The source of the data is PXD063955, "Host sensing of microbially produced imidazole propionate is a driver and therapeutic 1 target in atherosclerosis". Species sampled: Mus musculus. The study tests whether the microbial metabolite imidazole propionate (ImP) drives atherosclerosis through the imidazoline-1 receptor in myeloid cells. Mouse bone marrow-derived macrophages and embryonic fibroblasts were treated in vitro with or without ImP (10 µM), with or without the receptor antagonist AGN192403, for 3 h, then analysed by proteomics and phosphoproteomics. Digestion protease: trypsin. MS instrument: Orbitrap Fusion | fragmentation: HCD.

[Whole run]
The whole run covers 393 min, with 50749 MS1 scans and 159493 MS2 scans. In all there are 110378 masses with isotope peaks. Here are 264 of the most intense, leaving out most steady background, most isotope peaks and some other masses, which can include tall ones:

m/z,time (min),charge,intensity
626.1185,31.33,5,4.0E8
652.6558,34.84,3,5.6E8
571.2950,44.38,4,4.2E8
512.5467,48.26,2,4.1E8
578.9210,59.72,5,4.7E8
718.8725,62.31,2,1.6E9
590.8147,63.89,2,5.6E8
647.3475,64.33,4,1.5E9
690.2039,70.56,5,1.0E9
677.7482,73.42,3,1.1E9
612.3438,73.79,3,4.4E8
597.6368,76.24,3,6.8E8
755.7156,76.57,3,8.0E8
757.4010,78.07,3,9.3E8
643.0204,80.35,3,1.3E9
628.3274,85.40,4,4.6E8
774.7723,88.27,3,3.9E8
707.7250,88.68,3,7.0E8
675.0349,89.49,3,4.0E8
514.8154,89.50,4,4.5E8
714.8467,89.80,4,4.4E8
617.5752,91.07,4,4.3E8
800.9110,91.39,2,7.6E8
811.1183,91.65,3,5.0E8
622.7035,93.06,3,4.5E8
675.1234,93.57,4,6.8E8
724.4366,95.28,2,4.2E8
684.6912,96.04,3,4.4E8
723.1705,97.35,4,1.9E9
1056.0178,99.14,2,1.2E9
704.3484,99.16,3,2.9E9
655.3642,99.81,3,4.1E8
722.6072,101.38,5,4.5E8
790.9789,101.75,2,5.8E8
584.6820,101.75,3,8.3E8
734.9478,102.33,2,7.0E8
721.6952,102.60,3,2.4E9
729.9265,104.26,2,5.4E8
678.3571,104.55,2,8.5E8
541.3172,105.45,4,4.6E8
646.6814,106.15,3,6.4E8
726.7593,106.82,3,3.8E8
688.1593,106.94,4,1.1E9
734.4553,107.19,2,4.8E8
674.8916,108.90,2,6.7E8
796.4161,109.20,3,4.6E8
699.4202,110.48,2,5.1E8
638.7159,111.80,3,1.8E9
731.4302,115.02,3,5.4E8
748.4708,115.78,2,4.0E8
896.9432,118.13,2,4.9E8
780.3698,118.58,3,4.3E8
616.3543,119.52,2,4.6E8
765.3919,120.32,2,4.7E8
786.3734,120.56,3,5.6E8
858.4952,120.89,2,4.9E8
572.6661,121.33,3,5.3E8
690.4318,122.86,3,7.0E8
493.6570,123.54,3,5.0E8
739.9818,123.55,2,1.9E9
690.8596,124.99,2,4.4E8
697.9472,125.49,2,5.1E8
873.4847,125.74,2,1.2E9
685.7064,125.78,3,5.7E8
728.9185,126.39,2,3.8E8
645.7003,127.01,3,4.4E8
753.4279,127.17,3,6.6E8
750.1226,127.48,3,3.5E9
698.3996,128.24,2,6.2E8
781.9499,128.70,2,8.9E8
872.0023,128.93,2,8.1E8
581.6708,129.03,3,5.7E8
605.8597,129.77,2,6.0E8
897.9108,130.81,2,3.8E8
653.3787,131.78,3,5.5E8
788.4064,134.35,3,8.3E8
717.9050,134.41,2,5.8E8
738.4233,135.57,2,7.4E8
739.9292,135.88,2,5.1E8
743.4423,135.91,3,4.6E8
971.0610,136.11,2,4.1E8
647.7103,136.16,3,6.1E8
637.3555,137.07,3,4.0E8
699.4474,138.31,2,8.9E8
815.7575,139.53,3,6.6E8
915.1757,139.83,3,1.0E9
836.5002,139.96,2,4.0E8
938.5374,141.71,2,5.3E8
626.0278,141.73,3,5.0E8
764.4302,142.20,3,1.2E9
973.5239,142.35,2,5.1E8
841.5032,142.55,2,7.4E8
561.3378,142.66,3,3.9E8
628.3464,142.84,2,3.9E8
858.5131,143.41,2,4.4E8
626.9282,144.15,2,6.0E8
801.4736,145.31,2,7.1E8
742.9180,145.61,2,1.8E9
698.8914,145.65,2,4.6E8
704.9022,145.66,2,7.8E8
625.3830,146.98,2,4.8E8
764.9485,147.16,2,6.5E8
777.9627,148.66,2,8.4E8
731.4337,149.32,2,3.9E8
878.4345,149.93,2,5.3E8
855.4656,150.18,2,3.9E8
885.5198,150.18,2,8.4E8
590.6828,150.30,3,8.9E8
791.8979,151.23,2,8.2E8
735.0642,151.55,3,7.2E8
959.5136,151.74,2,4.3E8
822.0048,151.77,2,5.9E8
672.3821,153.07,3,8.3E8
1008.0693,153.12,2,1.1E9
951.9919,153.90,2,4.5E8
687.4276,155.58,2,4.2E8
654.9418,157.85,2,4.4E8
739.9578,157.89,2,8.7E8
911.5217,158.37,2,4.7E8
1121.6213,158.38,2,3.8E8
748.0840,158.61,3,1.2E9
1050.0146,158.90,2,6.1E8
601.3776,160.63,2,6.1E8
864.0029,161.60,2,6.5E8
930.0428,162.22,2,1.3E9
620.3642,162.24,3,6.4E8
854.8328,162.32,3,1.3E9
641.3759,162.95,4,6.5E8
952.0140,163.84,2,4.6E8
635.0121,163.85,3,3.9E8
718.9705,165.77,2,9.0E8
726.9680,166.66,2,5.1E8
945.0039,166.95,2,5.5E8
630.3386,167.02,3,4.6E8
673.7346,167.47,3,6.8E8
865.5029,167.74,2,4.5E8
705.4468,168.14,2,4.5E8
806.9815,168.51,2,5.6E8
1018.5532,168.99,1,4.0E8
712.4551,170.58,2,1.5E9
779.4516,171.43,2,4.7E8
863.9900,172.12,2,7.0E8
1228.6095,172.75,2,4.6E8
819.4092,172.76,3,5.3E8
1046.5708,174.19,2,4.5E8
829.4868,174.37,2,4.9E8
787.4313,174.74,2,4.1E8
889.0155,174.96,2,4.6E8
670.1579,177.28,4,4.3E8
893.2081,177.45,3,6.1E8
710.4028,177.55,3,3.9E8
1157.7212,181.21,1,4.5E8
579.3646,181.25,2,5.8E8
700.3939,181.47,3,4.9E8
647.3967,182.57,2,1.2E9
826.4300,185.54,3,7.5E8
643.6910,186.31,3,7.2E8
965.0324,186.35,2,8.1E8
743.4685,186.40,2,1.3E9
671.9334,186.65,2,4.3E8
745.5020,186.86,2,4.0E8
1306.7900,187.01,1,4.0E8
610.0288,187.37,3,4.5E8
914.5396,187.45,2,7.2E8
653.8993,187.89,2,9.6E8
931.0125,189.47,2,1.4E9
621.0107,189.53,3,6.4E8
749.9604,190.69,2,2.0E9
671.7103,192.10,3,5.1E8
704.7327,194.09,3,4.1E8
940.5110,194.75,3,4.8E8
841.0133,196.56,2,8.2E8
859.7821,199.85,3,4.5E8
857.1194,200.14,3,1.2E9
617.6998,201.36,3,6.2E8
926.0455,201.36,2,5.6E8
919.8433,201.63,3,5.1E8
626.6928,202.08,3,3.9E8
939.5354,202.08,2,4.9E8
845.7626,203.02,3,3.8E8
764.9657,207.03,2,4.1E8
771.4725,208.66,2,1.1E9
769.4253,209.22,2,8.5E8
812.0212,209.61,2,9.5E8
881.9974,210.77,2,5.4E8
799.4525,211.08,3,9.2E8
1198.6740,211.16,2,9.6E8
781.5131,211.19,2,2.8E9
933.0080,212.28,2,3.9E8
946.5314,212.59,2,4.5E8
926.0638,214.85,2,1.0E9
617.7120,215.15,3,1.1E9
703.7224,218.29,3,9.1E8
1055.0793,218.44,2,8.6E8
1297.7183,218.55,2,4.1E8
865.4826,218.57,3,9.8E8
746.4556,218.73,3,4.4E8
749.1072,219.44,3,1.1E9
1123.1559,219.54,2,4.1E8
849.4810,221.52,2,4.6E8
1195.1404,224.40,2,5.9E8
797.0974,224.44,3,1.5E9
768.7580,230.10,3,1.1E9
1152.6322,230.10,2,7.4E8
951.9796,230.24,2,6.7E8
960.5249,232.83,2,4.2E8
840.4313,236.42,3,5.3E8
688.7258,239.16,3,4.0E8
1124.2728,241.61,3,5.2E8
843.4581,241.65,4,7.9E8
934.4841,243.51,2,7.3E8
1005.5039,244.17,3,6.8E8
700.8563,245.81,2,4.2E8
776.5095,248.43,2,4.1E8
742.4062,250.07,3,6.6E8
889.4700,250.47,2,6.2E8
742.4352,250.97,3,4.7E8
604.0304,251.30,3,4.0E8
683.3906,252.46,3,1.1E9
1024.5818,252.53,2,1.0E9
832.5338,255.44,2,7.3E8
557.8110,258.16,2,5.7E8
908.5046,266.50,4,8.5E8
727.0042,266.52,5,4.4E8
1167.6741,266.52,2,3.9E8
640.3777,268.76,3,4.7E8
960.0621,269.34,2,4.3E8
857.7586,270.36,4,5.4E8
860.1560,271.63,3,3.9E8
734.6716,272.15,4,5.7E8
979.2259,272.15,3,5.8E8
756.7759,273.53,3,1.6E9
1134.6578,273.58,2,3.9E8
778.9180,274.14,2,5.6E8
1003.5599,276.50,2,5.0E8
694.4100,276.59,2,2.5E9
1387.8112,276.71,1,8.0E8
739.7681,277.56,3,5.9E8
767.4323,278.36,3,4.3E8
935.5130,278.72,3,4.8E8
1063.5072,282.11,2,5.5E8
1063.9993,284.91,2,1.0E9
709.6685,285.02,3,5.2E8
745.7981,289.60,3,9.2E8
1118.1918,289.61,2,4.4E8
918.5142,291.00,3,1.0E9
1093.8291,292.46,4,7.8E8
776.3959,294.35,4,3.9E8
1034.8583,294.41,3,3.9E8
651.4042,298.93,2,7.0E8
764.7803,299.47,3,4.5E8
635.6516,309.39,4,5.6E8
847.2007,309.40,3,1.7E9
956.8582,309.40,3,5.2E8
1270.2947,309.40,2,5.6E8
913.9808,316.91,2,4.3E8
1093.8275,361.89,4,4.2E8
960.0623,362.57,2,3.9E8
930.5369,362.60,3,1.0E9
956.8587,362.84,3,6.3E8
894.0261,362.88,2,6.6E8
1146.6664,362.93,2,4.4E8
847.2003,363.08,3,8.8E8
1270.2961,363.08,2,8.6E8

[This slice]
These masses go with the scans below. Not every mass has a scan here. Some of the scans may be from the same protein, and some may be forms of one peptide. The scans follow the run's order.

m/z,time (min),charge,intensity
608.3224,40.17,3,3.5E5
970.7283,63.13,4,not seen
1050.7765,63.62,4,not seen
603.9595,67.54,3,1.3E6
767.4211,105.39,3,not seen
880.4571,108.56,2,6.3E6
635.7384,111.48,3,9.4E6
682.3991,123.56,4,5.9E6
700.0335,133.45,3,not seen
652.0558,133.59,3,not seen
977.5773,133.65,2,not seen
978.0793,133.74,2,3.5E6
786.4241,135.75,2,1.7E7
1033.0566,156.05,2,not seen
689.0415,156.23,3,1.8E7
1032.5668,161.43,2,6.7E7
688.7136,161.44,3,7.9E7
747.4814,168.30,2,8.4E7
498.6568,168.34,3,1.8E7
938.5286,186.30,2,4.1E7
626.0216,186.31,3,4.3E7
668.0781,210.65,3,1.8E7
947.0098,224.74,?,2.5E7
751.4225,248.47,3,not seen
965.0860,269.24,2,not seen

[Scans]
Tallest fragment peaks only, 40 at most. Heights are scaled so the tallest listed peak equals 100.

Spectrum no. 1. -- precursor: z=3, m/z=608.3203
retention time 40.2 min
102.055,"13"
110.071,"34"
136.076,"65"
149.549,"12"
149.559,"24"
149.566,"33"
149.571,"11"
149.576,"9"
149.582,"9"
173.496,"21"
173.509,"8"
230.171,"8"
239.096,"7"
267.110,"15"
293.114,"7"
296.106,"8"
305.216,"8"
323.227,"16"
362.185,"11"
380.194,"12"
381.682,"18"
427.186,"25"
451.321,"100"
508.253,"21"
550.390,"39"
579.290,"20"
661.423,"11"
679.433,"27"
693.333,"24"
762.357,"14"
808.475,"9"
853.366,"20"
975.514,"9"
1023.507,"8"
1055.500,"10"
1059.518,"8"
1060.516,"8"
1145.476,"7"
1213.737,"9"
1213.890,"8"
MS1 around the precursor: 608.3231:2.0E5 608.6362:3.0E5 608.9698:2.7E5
Fragment annotation: nothing assigned
First choice: no reliable match

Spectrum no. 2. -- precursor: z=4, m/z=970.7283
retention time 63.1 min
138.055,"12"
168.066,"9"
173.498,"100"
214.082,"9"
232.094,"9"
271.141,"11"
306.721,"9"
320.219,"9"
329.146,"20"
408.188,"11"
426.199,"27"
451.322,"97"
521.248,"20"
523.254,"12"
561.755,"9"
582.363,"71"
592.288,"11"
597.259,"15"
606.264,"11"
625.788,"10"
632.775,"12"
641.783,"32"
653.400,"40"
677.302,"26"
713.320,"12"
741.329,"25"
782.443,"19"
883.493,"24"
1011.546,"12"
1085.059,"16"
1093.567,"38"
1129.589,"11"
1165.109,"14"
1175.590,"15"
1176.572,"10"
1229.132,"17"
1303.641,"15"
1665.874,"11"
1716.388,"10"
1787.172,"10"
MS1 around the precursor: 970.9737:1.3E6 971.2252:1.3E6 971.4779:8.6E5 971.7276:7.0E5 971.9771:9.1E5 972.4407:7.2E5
Fragment annotation:
214.08,b3-H2O
232.09,b3
271.14,int(AAAG)
329.15,b4
408.19,b5-H2O
426.20,b5
451.32,y1
521.25,int(PASQH)
523.25,b6
582.36,y2
653.40,y3
782.44,y4
883.49,y5
1011.55,y6
1085.06,y19-NH3^2+
1093.57,y19^2+
1665.87,y14
First choice: SSGPPPPSGSSGSEAAAGAAAPASQHPATGTGAVQTEAMK[TMTpro]
Assignment confidence: probable, 90%
Protein: Caprin-1 (Caprin1, Q60865)

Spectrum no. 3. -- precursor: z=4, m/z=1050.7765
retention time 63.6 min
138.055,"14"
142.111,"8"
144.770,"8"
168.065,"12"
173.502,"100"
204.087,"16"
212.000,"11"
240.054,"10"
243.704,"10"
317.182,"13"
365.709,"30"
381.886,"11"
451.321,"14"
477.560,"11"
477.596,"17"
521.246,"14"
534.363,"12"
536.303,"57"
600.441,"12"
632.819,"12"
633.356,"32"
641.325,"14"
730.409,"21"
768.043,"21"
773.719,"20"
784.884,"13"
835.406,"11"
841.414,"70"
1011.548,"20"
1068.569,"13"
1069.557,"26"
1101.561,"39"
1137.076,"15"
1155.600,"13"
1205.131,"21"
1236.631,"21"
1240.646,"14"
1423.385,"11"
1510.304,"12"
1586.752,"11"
Fragment annotation:
451.32,y1
521.25,int(PASQH)
534.36,y2-CH4SO
536.30,b3
633.36,b4
730.41,b5
1011.55,b8
1068.57,b9
1101.56,y19^2+
1137.08,y20^2+
1155.60,b10
1236.63,y23^2+
First choice: [TMTpro]-SSGPPPPSGSSGSEAAAGAAAPASQHPATGTGAVQTEAM[Oxidation]K[TMTpro]
Assignment confidence: probable, 90%
Protein: Caprin-1 (Caprin1, Q60865)

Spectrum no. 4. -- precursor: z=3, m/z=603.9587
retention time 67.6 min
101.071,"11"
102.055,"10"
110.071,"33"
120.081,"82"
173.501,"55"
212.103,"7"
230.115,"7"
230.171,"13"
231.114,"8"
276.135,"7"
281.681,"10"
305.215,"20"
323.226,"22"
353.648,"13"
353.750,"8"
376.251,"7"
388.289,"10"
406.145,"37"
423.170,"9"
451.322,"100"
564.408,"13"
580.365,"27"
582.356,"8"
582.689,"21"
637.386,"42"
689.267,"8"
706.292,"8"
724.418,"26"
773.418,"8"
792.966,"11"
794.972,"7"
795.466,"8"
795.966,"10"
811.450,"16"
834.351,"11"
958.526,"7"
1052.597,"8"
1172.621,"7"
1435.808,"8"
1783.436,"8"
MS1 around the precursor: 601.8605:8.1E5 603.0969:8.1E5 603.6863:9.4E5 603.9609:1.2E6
Fragment annotation:
101.07,a1
102.06,E immonium
120.08,F immonium
212.10,int(TQ-H2O)
230.12,int(TQ)
276.14,b2
281.68,y2-H2O^2+
305.22,cleaved tag
406.15,b3-NH3
423.17,b3
451.32,y1
580.37,y2
637.39,y3
706.29,b6-H2O
724.42,y4
811.45,y5
834.35,b7-H2O
958.53,y6
First choice: QFM[Oxidation]AETQFSSGEK[TMTpro]
Assignment confidence: confident, 99%
Protein: Caprin-1 (Caprin1, Q60865)

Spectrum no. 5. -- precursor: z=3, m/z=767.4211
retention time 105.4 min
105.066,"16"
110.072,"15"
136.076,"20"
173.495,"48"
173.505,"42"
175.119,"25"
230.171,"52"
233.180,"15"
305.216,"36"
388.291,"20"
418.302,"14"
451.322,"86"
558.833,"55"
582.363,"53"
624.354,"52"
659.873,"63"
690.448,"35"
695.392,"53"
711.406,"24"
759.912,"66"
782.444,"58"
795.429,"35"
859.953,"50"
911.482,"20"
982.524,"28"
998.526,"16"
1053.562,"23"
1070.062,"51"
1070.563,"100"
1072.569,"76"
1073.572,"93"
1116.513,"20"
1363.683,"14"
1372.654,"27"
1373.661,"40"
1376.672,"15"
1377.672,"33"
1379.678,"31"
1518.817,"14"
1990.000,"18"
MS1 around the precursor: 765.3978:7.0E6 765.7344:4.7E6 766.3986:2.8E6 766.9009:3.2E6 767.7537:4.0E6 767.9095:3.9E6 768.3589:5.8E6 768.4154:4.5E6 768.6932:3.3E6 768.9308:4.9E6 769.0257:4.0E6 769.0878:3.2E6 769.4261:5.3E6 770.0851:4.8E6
Fragment annotation:
136.08,Y immonium
305.22,cleaved tag
451.32,y1
558.83,b4^2+
582.36,y2
624.35,b5^2+
659.87,b6^2+
695.39,b7^2+
711.41,y3
759.91,b8^2+
782.44,y4
795.43,b9^2+
859.95,b10^2+
911.48,y5
982.52,y6
1053.56,y7
1518.82,b8
First choice: [TMTpro]-SK[TMTpro]YEMAAEAEMK[TMTpro]
Assignment confidence: confident, 99%
Protein: Replication factor C subunit 1 (Rfc1, P35601)

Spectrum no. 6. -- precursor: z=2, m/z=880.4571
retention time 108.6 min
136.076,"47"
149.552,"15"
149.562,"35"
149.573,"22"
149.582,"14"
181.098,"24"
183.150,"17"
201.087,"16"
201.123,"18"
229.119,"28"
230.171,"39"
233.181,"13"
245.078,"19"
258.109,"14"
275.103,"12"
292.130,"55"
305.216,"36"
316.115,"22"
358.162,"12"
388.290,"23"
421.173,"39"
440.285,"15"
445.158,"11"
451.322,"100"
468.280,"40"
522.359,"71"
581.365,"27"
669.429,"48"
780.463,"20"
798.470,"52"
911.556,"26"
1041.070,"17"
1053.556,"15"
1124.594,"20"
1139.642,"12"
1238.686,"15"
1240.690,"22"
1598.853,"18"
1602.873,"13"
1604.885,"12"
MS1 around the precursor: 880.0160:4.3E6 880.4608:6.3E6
Fragment annotation:
136.08,Y immonium
201.12,int(VT)
229.12,int(EV)
258.11,int(QE)
275.10,b2-NH3
292.13,b2
305.22,cleaved tag
421.17,b3
451.32,y1
522.36,y2
669.43,y3
780.46,y4-H2O
798.47,y4
911.56,y5
1139.64,y7
1240.69,y8
First choice: YQEVTNNLEFAK[TMTpro]
Assignment confidence: probable, 90%
Protein: Caprin-1 (Caprin1, Q60865)

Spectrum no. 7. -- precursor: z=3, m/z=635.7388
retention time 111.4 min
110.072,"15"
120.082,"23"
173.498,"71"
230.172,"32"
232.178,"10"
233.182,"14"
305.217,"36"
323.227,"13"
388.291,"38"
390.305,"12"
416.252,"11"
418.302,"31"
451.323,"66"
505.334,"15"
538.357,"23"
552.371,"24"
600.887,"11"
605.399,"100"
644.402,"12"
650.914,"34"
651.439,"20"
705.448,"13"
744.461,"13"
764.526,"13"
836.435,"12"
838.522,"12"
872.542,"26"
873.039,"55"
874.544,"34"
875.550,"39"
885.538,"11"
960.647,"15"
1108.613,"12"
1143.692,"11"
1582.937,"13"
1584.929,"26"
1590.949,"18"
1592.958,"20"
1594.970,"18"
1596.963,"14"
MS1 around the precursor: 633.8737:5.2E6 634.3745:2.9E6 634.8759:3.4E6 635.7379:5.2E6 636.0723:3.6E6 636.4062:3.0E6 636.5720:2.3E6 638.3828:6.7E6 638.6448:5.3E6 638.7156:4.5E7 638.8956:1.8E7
Fragment annotation:
305.22,cleaved tag
390.31,a1
418.30,b1
451.32,y1
505.33,b2
600.89,y5^2+
605.40,y3
644.40,y6^2+
650.91,b6^2+
705.45,b4
744.46,y8^2+
First choice: [TMTpro]-LSLSYK[TMTpro]PGK[TMTpro]
Assignment confidence: confident, 99%
Protein: Replication factor C subunit 1 (Rfc1, P35601)

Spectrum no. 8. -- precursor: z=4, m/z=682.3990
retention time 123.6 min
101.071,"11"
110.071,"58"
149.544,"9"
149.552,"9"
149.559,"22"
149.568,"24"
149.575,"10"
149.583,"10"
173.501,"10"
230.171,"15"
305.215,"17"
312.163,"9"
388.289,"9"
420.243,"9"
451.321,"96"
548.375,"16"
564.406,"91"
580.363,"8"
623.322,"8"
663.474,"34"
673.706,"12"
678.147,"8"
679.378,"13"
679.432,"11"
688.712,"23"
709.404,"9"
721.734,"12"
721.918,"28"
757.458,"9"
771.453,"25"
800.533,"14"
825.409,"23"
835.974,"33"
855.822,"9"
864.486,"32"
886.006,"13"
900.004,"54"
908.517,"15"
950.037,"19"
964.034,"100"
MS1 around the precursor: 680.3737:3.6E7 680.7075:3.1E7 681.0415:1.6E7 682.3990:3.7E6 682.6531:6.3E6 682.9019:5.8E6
Fragment annotation:
101.07,Q immonium
110.07,H immonium
305.22,cleaved tag
420.24,b1
451.32,y1
564.41,y2
663.47,y3
678.15,p-NH3^4+
688.71,b17^3+
721.73,b18^3+
721.92,b11^2+
771.45,b12^2+
800.53,y4
835.97,b13^2+
864.49,b14^2+
886.01,y14^2+
900.00,b15^2+
964.03,b16^2+
First choice: [TMTpro]-DALVRPLTSQGVEGAQHVIK[TMTpro]
Assignment confidence: confident, 99%
Protein: Replication factor C subunit 1 (Rfc1, P35601)

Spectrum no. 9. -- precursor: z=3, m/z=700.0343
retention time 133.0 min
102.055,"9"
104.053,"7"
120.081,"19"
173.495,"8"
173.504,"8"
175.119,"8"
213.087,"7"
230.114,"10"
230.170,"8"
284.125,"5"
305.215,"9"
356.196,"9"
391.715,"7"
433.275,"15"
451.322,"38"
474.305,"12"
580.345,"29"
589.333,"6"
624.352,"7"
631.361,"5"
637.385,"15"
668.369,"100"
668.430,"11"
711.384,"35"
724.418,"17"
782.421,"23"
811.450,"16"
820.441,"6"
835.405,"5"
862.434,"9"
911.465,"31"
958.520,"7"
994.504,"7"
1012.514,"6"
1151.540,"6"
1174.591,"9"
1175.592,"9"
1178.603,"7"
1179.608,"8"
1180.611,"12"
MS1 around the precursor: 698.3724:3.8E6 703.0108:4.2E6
Relative to scan 4, the neutral mass is about 288.23 Da heavier. Recurring here: that scan's y1, y3, y4, y5 and y6. Moved by the same mass: that scan's b3 to 711.38.
Fragment annotation:
102.06,E immonium
104.05,M immonium
120.08,F immonium
230.11,int(TQ)
305.22,cleaved tag
433.28,b1
451.32,y1
580.35,b2
637.39,y3
711.38,b3
724.42,y4
782.42,b4
811.45,y5
911.47,b5
958.52,y6
994.50,b6-H2O
1012.51,b6
First choice: [TMTpro]-QFMAETQFSSGEK[TMTpro]
Assignment confidence: probable, 90%
Protein: Caprin-1 (Caprin1, Q60865)

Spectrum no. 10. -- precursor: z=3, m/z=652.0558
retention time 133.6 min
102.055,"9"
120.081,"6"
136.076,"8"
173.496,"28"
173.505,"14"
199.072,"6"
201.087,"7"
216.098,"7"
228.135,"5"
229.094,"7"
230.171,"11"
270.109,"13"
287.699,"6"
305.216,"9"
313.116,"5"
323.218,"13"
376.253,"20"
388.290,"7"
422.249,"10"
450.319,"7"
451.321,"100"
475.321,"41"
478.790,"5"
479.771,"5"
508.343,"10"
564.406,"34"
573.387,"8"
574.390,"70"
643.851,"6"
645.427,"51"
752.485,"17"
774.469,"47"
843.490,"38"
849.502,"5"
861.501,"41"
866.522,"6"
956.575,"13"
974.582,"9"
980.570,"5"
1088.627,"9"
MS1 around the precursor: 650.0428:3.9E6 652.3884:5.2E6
Fragment annotation:
102.06,E immonium
201.09,int(AE)
216.10,int(NT)
228.14,int(LN)
229.09,int(NN)
305.22,cleaved tag
376.25,b1
451.32,y1
475.32,b2
564.41,y2
574.39,b3
645.43,b4
752.49,y4
774.47,b5
843.49,b6-H2O
849.50,y5-NH3
861.50,b6
866.52,y5
956.58,b7-H2O
974.58,b7
980.57,y6
1088.63,b8
First choice: [TMTpro]-AVVAESLNNTSIK[TMTpro]
Assignment confidence: confident, 99%
Protein: Replication factor C subunit 1 (Rfc1, P35601)

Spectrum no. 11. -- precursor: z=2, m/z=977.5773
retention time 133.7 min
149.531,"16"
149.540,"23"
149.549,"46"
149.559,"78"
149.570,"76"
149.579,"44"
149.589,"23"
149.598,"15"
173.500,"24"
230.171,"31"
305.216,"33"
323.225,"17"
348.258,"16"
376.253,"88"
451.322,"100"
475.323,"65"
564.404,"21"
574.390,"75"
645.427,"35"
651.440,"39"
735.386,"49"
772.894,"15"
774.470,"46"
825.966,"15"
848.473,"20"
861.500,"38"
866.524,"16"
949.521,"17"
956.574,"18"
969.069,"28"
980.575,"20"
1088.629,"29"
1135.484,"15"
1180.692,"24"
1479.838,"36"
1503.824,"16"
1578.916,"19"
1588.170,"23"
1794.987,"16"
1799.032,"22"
Same neutral mass as scan 10, at another charge and at about the same time. The peaks in common include that scan's b4, b5, b6, b8, y1, y2, y5 and y6.
Fragment annotation:
305.22,cleaved tag
348.26,a1
376.25,b1
451.32,y1
475.32,b2
564.40,y2
574.39,b3
645.43,b4
651.44,y3
774.47,b5
861.50,b6
866.52,y5
956.57,b7-H2O
969.07,p-NH3^2+
980.58,y6
1088.63,b8
1180.69,y8
1479.84,y11
1503.82,b12
1578.92,y12
First choice: [TMTpro]-AVVAESLNNTSIK[TMTpro]
Assignment confidence: confident, 99%
Protein: Replication factor C subunit 1 (Rfc1, P35601)

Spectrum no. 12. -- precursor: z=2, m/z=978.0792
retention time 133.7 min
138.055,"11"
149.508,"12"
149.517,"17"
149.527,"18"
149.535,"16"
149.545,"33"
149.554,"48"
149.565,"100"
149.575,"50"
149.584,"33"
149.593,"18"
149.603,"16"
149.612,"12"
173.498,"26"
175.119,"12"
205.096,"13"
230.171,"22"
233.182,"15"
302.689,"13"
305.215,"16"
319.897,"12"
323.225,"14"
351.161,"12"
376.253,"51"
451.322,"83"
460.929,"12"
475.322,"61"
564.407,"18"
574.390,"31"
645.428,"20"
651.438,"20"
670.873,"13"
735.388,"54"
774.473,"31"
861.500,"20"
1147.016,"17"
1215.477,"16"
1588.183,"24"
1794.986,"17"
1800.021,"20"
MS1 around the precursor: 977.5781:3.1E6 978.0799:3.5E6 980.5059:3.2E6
Fragment annotation:
305.22,cleaved tag
376.25,b1
451.32,y1
475.32,b2
564.41,y2
574.39,b3
645.43,b4
651.44,y3
774.47,b5
861.50,b6
First choice: [TMTpro]-AVVAESLNNTSIK[TMTpro] as its M+1 isotope
Assignment confidence: confident, 99%
Protein: Replication factor C subunit 1 (Rfc1, P35601)

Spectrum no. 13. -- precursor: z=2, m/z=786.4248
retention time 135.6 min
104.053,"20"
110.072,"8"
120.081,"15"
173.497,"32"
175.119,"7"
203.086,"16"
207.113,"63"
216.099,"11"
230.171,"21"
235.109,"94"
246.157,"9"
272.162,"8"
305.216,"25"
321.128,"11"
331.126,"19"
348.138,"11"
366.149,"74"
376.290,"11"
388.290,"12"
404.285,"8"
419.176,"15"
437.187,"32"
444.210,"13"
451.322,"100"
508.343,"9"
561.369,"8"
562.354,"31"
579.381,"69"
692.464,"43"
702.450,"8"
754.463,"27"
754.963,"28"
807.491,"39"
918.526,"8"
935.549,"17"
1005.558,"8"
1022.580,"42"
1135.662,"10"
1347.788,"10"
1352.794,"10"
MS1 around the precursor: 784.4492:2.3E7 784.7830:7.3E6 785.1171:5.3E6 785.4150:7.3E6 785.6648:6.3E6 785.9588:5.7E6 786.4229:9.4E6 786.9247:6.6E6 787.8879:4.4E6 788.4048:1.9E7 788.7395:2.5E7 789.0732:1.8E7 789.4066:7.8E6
Fragment annotation:
104.05,M immonium
120.08,F immonium
203.09,int(MA)
207.11,a2
216.10,int(SQ)
235.11,b2
272.16,int(ALS)
305.22,cleaved tag
331.13,int(SQD)
348.14,b3-H2O
366.15,b3
419.18,b4-H2O
437.19,b4
444.21,int(LSQD)
451.32,y1
561.37,y2-H2O
562.35,y2-NH3
579.38,y2
692.46,y3
807.49,y4
918.53,y5-NH3
935.55,y5
1005.56,y6-NH3
1022.58,y6
1135.66,y7
First choice: SFMALSQDIQK[TMTpro]
Assignment confidence: confident, 99%
Protein: Caprin-1 (Caprin1, Q60865)

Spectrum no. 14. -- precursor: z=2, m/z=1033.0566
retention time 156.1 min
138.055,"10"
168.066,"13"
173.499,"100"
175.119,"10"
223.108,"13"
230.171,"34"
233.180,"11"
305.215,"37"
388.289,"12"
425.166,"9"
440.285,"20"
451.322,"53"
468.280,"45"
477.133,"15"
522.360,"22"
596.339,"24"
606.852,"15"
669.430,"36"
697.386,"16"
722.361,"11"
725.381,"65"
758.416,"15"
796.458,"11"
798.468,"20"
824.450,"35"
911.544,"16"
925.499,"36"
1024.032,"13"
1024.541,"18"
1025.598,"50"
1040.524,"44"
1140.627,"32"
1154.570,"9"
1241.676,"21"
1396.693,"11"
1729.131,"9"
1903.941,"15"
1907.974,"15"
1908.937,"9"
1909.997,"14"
Against scan 6, the neutral mass is about 305.20 Da heavier. Shared peaks include scan 6's y1, y2, y3 and y4.
Fragment annotation:
305.22,cleaved tag
440.29,a1
451.32,y1
468.28,b1
522.36,y2
596.34,b2
669.43,y3
697.39,a3
725.38,b3
796.46,a4
798.47,y4
824.45,b4
925.50,b5
1024.54,p-NH3^2+
1025.60,y6
1040.52,b6
1140.63,y7
1154.57,b7
1241.68,y8
1396.69,b9
First choice: [TMTpro]-YQEVTN[Deamidated]NLEFAK[TMTpro]
Assignment confidence: confident, 99%
Protein: Caprin-1 (Caprin1, Q60865)

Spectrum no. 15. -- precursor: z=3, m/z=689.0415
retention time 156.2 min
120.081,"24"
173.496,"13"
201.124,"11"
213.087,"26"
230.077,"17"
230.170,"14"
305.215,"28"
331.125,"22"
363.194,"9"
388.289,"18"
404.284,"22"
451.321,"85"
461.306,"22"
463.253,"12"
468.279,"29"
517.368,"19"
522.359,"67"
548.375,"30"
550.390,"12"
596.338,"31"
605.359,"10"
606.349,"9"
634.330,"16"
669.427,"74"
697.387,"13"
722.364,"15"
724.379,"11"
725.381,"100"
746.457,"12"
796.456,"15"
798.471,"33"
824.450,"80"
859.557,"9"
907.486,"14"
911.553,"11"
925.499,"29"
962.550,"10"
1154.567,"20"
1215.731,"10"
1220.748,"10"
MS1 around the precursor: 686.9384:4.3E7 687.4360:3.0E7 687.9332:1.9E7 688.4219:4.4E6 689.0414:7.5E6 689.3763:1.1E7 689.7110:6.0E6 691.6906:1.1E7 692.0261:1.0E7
Same neutral mass as scan 14, at another charge and at about the same time. A modification may sit on another residue here, which would move the fragments between the two sites. Shared peaks include scan 14's b3, b4, b5, b7, y1, y2, y3 and y4.
Fragment annotation:
120.08,F immonium
201.12,int(VT)
230.08,int(NN[Deamidated])
305.22,cleaved tag
331.13,int(TNN[Deamidated])
451.32,y1
468.28,b1
522.36,y2
596.34,b2
669.43,y3
697.39,a3
725.38,b3
796.46,a4
798.47,y4
824.45,b4
907.49,b5-H2O
911.55,y5
925.50,b5
1154.57,b7
First choice: [TMTpro]-YQEVTNN[Deamidated]LEFAK[TMTpro]
Assignment confidence: likely, 65%
Other candidates: [TMTpro]-YQEVTN[Deamidated]NLEFAK[TMTpro] [unlikely, 30%]
The peaks do not settle the modification site.
Protein: Caprin-1 (Caprin1, Q60865)

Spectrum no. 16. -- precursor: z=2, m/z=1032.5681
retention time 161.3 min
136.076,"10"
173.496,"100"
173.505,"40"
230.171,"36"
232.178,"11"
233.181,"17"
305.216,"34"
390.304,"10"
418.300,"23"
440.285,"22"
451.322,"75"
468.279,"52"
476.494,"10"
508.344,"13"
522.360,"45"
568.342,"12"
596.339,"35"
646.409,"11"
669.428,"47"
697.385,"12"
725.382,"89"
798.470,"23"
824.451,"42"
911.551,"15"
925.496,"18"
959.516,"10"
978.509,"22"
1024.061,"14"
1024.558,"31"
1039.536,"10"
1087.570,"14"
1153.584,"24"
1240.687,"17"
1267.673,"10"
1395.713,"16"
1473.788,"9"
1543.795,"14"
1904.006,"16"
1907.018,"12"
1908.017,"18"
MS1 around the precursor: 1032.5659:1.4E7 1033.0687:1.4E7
Compared with scan 6, this peptide measures about 304.22 Da heavier. The peaks in common include that scan's y1, y2, y3, y4, y5 and y8. Shifted by that mass: scan 6's b2 to 596.34, b3 to 725.38.
Fragment annotation:
136.08,Y immonium
305.22,cleaved tag
440.29,a1
451.32,y1
468.28,b1
522.36,y2
568.34,a2
596.34,b2
669.43,y3
697.39,a3
725.38,b3
798.47,y4
824.45,b4
911.55,y5
925.50,b5
1024.06,p-NH3^2+
1024.56,p-NH3^2+ isotope
1039.54,b6
1153.58,b7
1240.69,y8
1395.71,b9
First choice: [TMTpro]-YQEVTNNLEFAK[TMTpro]
Assignment confidence: confident, 99%
Protein: Caprin-1 (Caprin1, Q60865)

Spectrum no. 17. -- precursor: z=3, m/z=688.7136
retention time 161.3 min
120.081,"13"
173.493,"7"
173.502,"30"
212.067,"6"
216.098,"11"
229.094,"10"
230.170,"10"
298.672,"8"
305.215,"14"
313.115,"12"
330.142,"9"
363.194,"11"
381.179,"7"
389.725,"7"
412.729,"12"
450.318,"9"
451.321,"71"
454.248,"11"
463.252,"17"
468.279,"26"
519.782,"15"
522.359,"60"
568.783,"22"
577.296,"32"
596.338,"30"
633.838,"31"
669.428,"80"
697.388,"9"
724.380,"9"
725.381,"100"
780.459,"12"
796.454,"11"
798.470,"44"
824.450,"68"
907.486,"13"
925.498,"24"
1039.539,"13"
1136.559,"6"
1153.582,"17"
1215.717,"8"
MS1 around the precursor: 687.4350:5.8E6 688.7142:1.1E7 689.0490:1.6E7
The same neutral mass as scan 16, at another charge and at about the same time. Recurring here: scan 16's b4, b5, b6, b7, y1, y2, y3 and y4.
Fragment annotation:
120.08,F immonium
216.10,int(TN)
229.09,int(NN)
305.22,cleaved tag
330.14,int(TNN)
451.32,y1
468.28,b1
522.36,y2
596.34,b2
669.43,y3
697.39,a3
725.38,b3
780.46,y4-H2O
796.45,a4
798.47,y4
824.45,b4
907.49,b5-H2O
925.50,b5
1039.54,b6
1136.56,b7-NH3
1153.58,b7
First choice: [TMTpro]-YQEVTNNLEFAK[TMTpro]
Assignment confidence: confident, 99%
Protein: Caprin-1 (Caprin1, Q60865)

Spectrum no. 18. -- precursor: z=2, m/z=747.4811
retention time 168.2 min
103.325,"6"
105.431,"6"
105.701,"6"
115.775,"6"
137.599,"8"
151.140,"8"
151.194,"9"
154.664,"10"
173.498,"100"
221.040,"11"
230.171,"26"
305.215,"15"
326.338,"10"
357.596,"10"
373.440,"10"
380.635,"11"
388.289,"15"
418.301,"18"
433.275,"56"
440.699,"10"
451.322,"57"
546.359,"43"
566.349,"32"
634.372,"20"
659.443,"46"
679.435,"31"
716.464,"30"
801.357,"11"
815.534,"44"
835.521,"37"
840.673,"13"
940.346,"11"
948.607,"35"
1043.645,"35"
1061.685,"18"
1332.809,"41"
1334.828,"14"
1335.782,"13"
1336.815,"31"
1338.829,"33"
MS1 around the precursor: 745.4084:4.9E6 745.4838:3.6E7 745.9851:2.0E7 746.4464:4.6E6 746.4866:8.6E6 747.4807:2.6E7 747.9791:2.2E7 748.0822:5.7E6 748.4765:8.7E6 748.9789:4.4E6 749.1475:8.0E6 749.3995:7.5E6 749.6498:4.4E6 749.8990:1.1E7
Fragment annotation:
305.22,cleaved tag
433.28,b1
451.32,y1
546.36,b2
566.35,y2
659.44,b3
679.44,y3
716.46,b4
815.53,b5
835.52,y5
948.61,y6
1043.65,b7
1061.69,y7
First choice: [TMTpro]-QILGVIDK[TMTpro]
Assignment confidence: confident, 99%
Protein: Caprin-1 (Caprin1, Q60865)

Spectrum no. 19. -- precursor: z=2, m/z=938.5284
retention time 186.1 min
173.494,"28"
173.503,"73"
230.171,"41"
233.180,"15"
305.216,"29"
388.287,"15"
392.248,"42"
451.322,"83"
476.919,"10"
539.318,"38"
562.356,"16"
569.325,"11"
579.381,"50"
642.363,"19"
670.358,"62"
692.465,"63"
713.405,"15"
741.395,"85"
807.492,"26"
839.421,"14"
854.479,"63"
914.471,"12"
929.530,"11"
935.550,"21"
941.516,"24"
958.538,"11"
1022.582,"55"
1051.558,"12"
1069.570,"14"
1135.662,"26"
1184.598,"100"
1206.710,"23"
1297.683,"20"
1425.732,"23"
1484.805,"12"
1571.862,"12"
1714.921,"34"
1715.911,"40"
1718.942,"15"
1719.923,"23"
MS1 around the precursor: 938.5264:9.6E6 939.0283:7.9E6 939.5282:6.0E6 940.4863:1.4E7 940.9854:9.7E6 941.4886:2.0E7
Against scan 13, this peptide measures about 304.21 Da heavier. Recurring here: that scan's y1, y2, y3, y4, y5, y6 and y7. Shifted by that mass: scan 13's b2 to 539.32, b3 to 670.36, b4 to 741.40.
Fragment annotation:
305.22,cleaved tag
392.25,b1
451.32,y1
539.32,b2
562.36,y2-NH3
579.38,y2
642.36,a3
670.36,b3
692.47,y3
713.41,a4
741.40,b4
807.49,y4
854.48,b5
929.53,p-H2O^2+
935.55,y5
941.52,b6
1022.58,y6
1051.56,b7-H2O
1069.57,b7
1135.66,y7
1184.60,b8
1206.71,y8
1297.68,b9
1425.73,b10
1484.81,y10
First choice: [TMTpro]-SFMALSQDIQK[TMTpro]
Assignment confidence: confident, 99%
Protein: Caprin-1 (Caprin1, Q60865)

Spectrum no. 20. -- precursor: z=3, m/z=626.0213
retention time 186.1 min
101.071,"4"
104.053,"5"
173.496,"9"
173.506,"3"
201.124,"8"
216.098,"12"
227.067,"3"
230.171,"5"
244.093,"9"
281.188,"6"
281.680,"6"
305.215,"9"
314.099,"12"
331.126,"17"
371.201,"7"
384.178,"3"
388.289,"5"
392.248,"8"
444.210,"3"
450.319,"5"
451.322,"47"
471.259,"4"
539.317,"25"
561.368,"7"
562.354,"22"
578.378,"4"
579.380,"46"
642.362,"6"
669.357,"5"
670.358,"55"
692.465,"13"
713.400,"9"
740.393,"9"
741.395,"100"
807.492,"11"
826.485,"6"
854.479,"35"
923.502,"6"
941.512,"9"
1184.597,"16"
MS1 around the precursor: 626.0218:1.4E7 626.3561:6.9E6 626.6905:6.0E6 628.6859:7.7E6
The same neutral mass as scan 19, at another charge and at about the same time. Recurring here: that scan's b4, b5, b6, b8, y1, y2, y3 and y4.
Fragment annotation:
101.07,Q immonium
104.05,M immonium
201.12,int(LS)
216.10,int(SQ)
244.09,int(QD)
281.68,y2-NH3^2+
305.22,cleaved tag
331.13,int(SQD)
392.25,b1
444.21,int(LSQD)
451.32,y1
539.32,b2
561.37,y2-H2O
562.35,y2-NH3
579.38,y2
642.36,a3
670.36,b3
692.47,y3
713.40,a4
741.40,b4
807.49,y4
826.49,a5
854.48,b5
923.50,b6-H2O
941.51,b6
1184.60,b8
First choice: [TMTpro]-SFMALSQDIQK[TMTpro]
Assignment confidence: confident, 99%
Protein: Caprin-1 (Caprin1, Q60865)

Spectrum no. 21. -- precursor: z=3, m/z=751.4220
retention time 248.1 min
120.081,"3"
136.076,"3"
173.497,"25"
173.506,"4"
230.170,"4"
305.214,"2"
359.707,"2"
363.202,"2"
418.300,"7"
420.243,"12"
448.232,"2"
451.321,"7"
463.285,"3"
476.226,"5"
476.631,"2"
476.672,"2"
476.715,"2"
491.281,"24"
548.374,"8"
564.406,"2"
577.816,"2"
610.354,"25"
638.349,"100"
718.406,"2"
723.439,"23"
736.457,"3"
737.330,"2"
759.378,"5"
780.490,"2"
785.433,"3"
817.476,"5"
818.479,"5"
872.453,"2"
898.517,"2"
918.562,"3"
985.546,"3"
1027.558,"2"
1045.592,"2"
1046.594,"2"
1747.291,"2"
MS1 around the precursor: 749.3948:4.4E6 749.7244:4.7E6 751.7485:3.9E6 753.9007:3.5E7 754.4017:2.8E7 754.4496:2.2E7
Fragment annotation:
305.21,cleaved tag
418.30,b1
759.38,y7
780.49,b5
985.55,y9
First choice: [TMTpro]-IPPPAMNEIILGANQDVR
Assignment confidence: probable, 90%
Protein: Replication factor C subunit 1 (Rfc1, P35601)
Probably mixed in: [TMTpro]-LNEGVVEFASYGDLK[TMTpro] [z=3] - y1 451.32, y2 564.41, b4 718.41, y4 736.46, b5 817.48, b7 1045.59

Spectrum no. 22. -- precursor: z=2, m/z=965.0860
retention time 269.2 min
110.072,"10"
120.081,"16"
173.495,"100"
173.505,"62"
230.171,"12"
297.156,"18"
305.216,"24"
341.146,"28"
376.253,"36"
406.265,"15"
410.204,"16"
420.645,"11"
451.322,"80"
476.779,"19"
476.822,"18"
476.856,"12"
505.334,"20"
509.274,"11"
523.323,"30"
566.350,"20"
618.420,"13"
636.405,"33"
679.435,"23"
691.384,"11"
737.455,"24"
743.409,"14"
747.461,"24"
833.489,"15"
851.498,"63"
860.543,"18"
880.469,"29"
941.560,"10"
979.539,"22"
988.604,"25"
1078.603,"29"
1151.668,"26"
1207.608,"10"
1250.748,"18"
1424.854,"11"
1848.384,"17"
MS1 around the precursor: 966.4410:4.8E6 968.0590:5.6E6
Fragment annotation:
305.22,cleaved tag
406.27,b1
451.32,y1
505.33,b2
566.35,y2
618.42,b3
679.44,y3
747.46,b4
860.54,b5
941.56,y5
988.60,b6
1151.67,b7
1250.75,b8
First choice: [TMTpro]-TVLELQYVLDK[TMTpro]
Assignment confidence: confident, 99%
Protein: Caprin-1 (Caprin1, Q60865)

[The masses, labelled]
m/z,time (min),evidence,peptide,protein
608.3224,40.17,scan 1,unlabelled,-
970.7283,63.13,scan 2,SSGPPPPSGSSGSEAAAGAAAPASQHPATGTGAVQTEAMK[TMTpro],Caprin1
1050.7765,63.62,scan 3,[TMTpro]-SSGPPPPSGSSGSEAAAGAAAPASQHPATGTGAVQTEAM[Oxidation]K[TMTpro],Caprin1
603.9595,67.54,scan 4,QFM[Oxidation]AETQFSSGEK[TMTpro],Caprin1
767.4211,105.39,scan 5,[TMTpro]-SK[TMTpro]YEMAAEAEMK[TMTpro],Rfc1
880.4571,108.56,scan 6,YQEVTNNLEFAK[TMTpro],Caprin1
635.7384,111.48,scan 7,[TMTpro]-LSLSYK[TMTpro]PGK[TMTpro],Rfc1
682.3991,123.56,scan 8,[TMTpro]-DALVRPLTSQGVEGAQHVIK[TMTpro],Rfc1
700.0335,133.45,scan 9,[TMTpro]-QFMAETQFSSGEK[TMTpro],Caprin1
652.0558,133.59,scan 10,[TMTpro]-AVVAESLNNTSIK[TMTpro],Rfc1
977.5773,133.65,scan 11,[TMTpro]-AVVAESLNNTSIK[TMTpro],Rfc1
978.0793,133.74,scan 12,[TMTpro]-AVVAESLNNTSIK[TMTpro] as its M+1 isotope,Rfc1
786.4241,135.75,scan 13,SFMALSQDIQK[TMTpro],Caprin1
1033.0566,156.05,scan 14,[TMTpro]-YQEVTN[Deamidated]NLEFAK[TMTpro],Caprin1
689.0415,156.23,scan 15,[TMTpro]-YQEVTNN[Deamidated]LEFAK[TMTpro] (site uncertain),Caprin1
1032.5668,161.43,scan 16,[TMTpro]-YQEVTNNLEFAK[TMTpro],Caprin1
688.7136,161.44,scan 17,[TMTpro]-YQEVTNNLEFAK[TMTpro],Caprin1
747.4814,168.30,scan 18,[TMTpro]-QILGVIDK[TMTpro],Caprin1
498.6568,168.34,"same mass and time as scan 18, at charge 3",[TMTpro]-QILGVIDK[TMTpro],Caprin1
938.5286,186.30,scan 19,[TMTpro]-SFMALSQDIQK[TMTpro],Caprin1
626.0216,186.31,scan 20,[TMTpro]-SFMALSQDIQK[TMTpro],Caprin1
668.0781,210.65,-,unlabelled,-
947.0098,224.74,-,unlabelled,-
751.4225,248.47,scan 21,[TMTpro]-IPPPAMNEIILGANQDVR,Rfc1
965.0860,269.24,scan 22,[TMTpro]-TVLELQYVLDK[TMTpro],Caprin1

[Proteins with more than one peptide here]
- Scans 2, 3, 4, 6, 9, 13, 14, 15, 16, 17, 18, 19, 20 and 22: 6 peptides of Caprin-1 (Caprin1, Q60865). These scans cover residues 14-61, 97-108, 113-123, 146-156 and 296-308 of its 707 residues.
- Scans 5, 7, 8, 10, 11, 12 and 21: 5 peptides of Replication factor C subunit 1 (Rfc1, P35601). These scans cover residues 88-96, 484-495, 672-684, 779-796 and 988-1007 of its 1131 residues.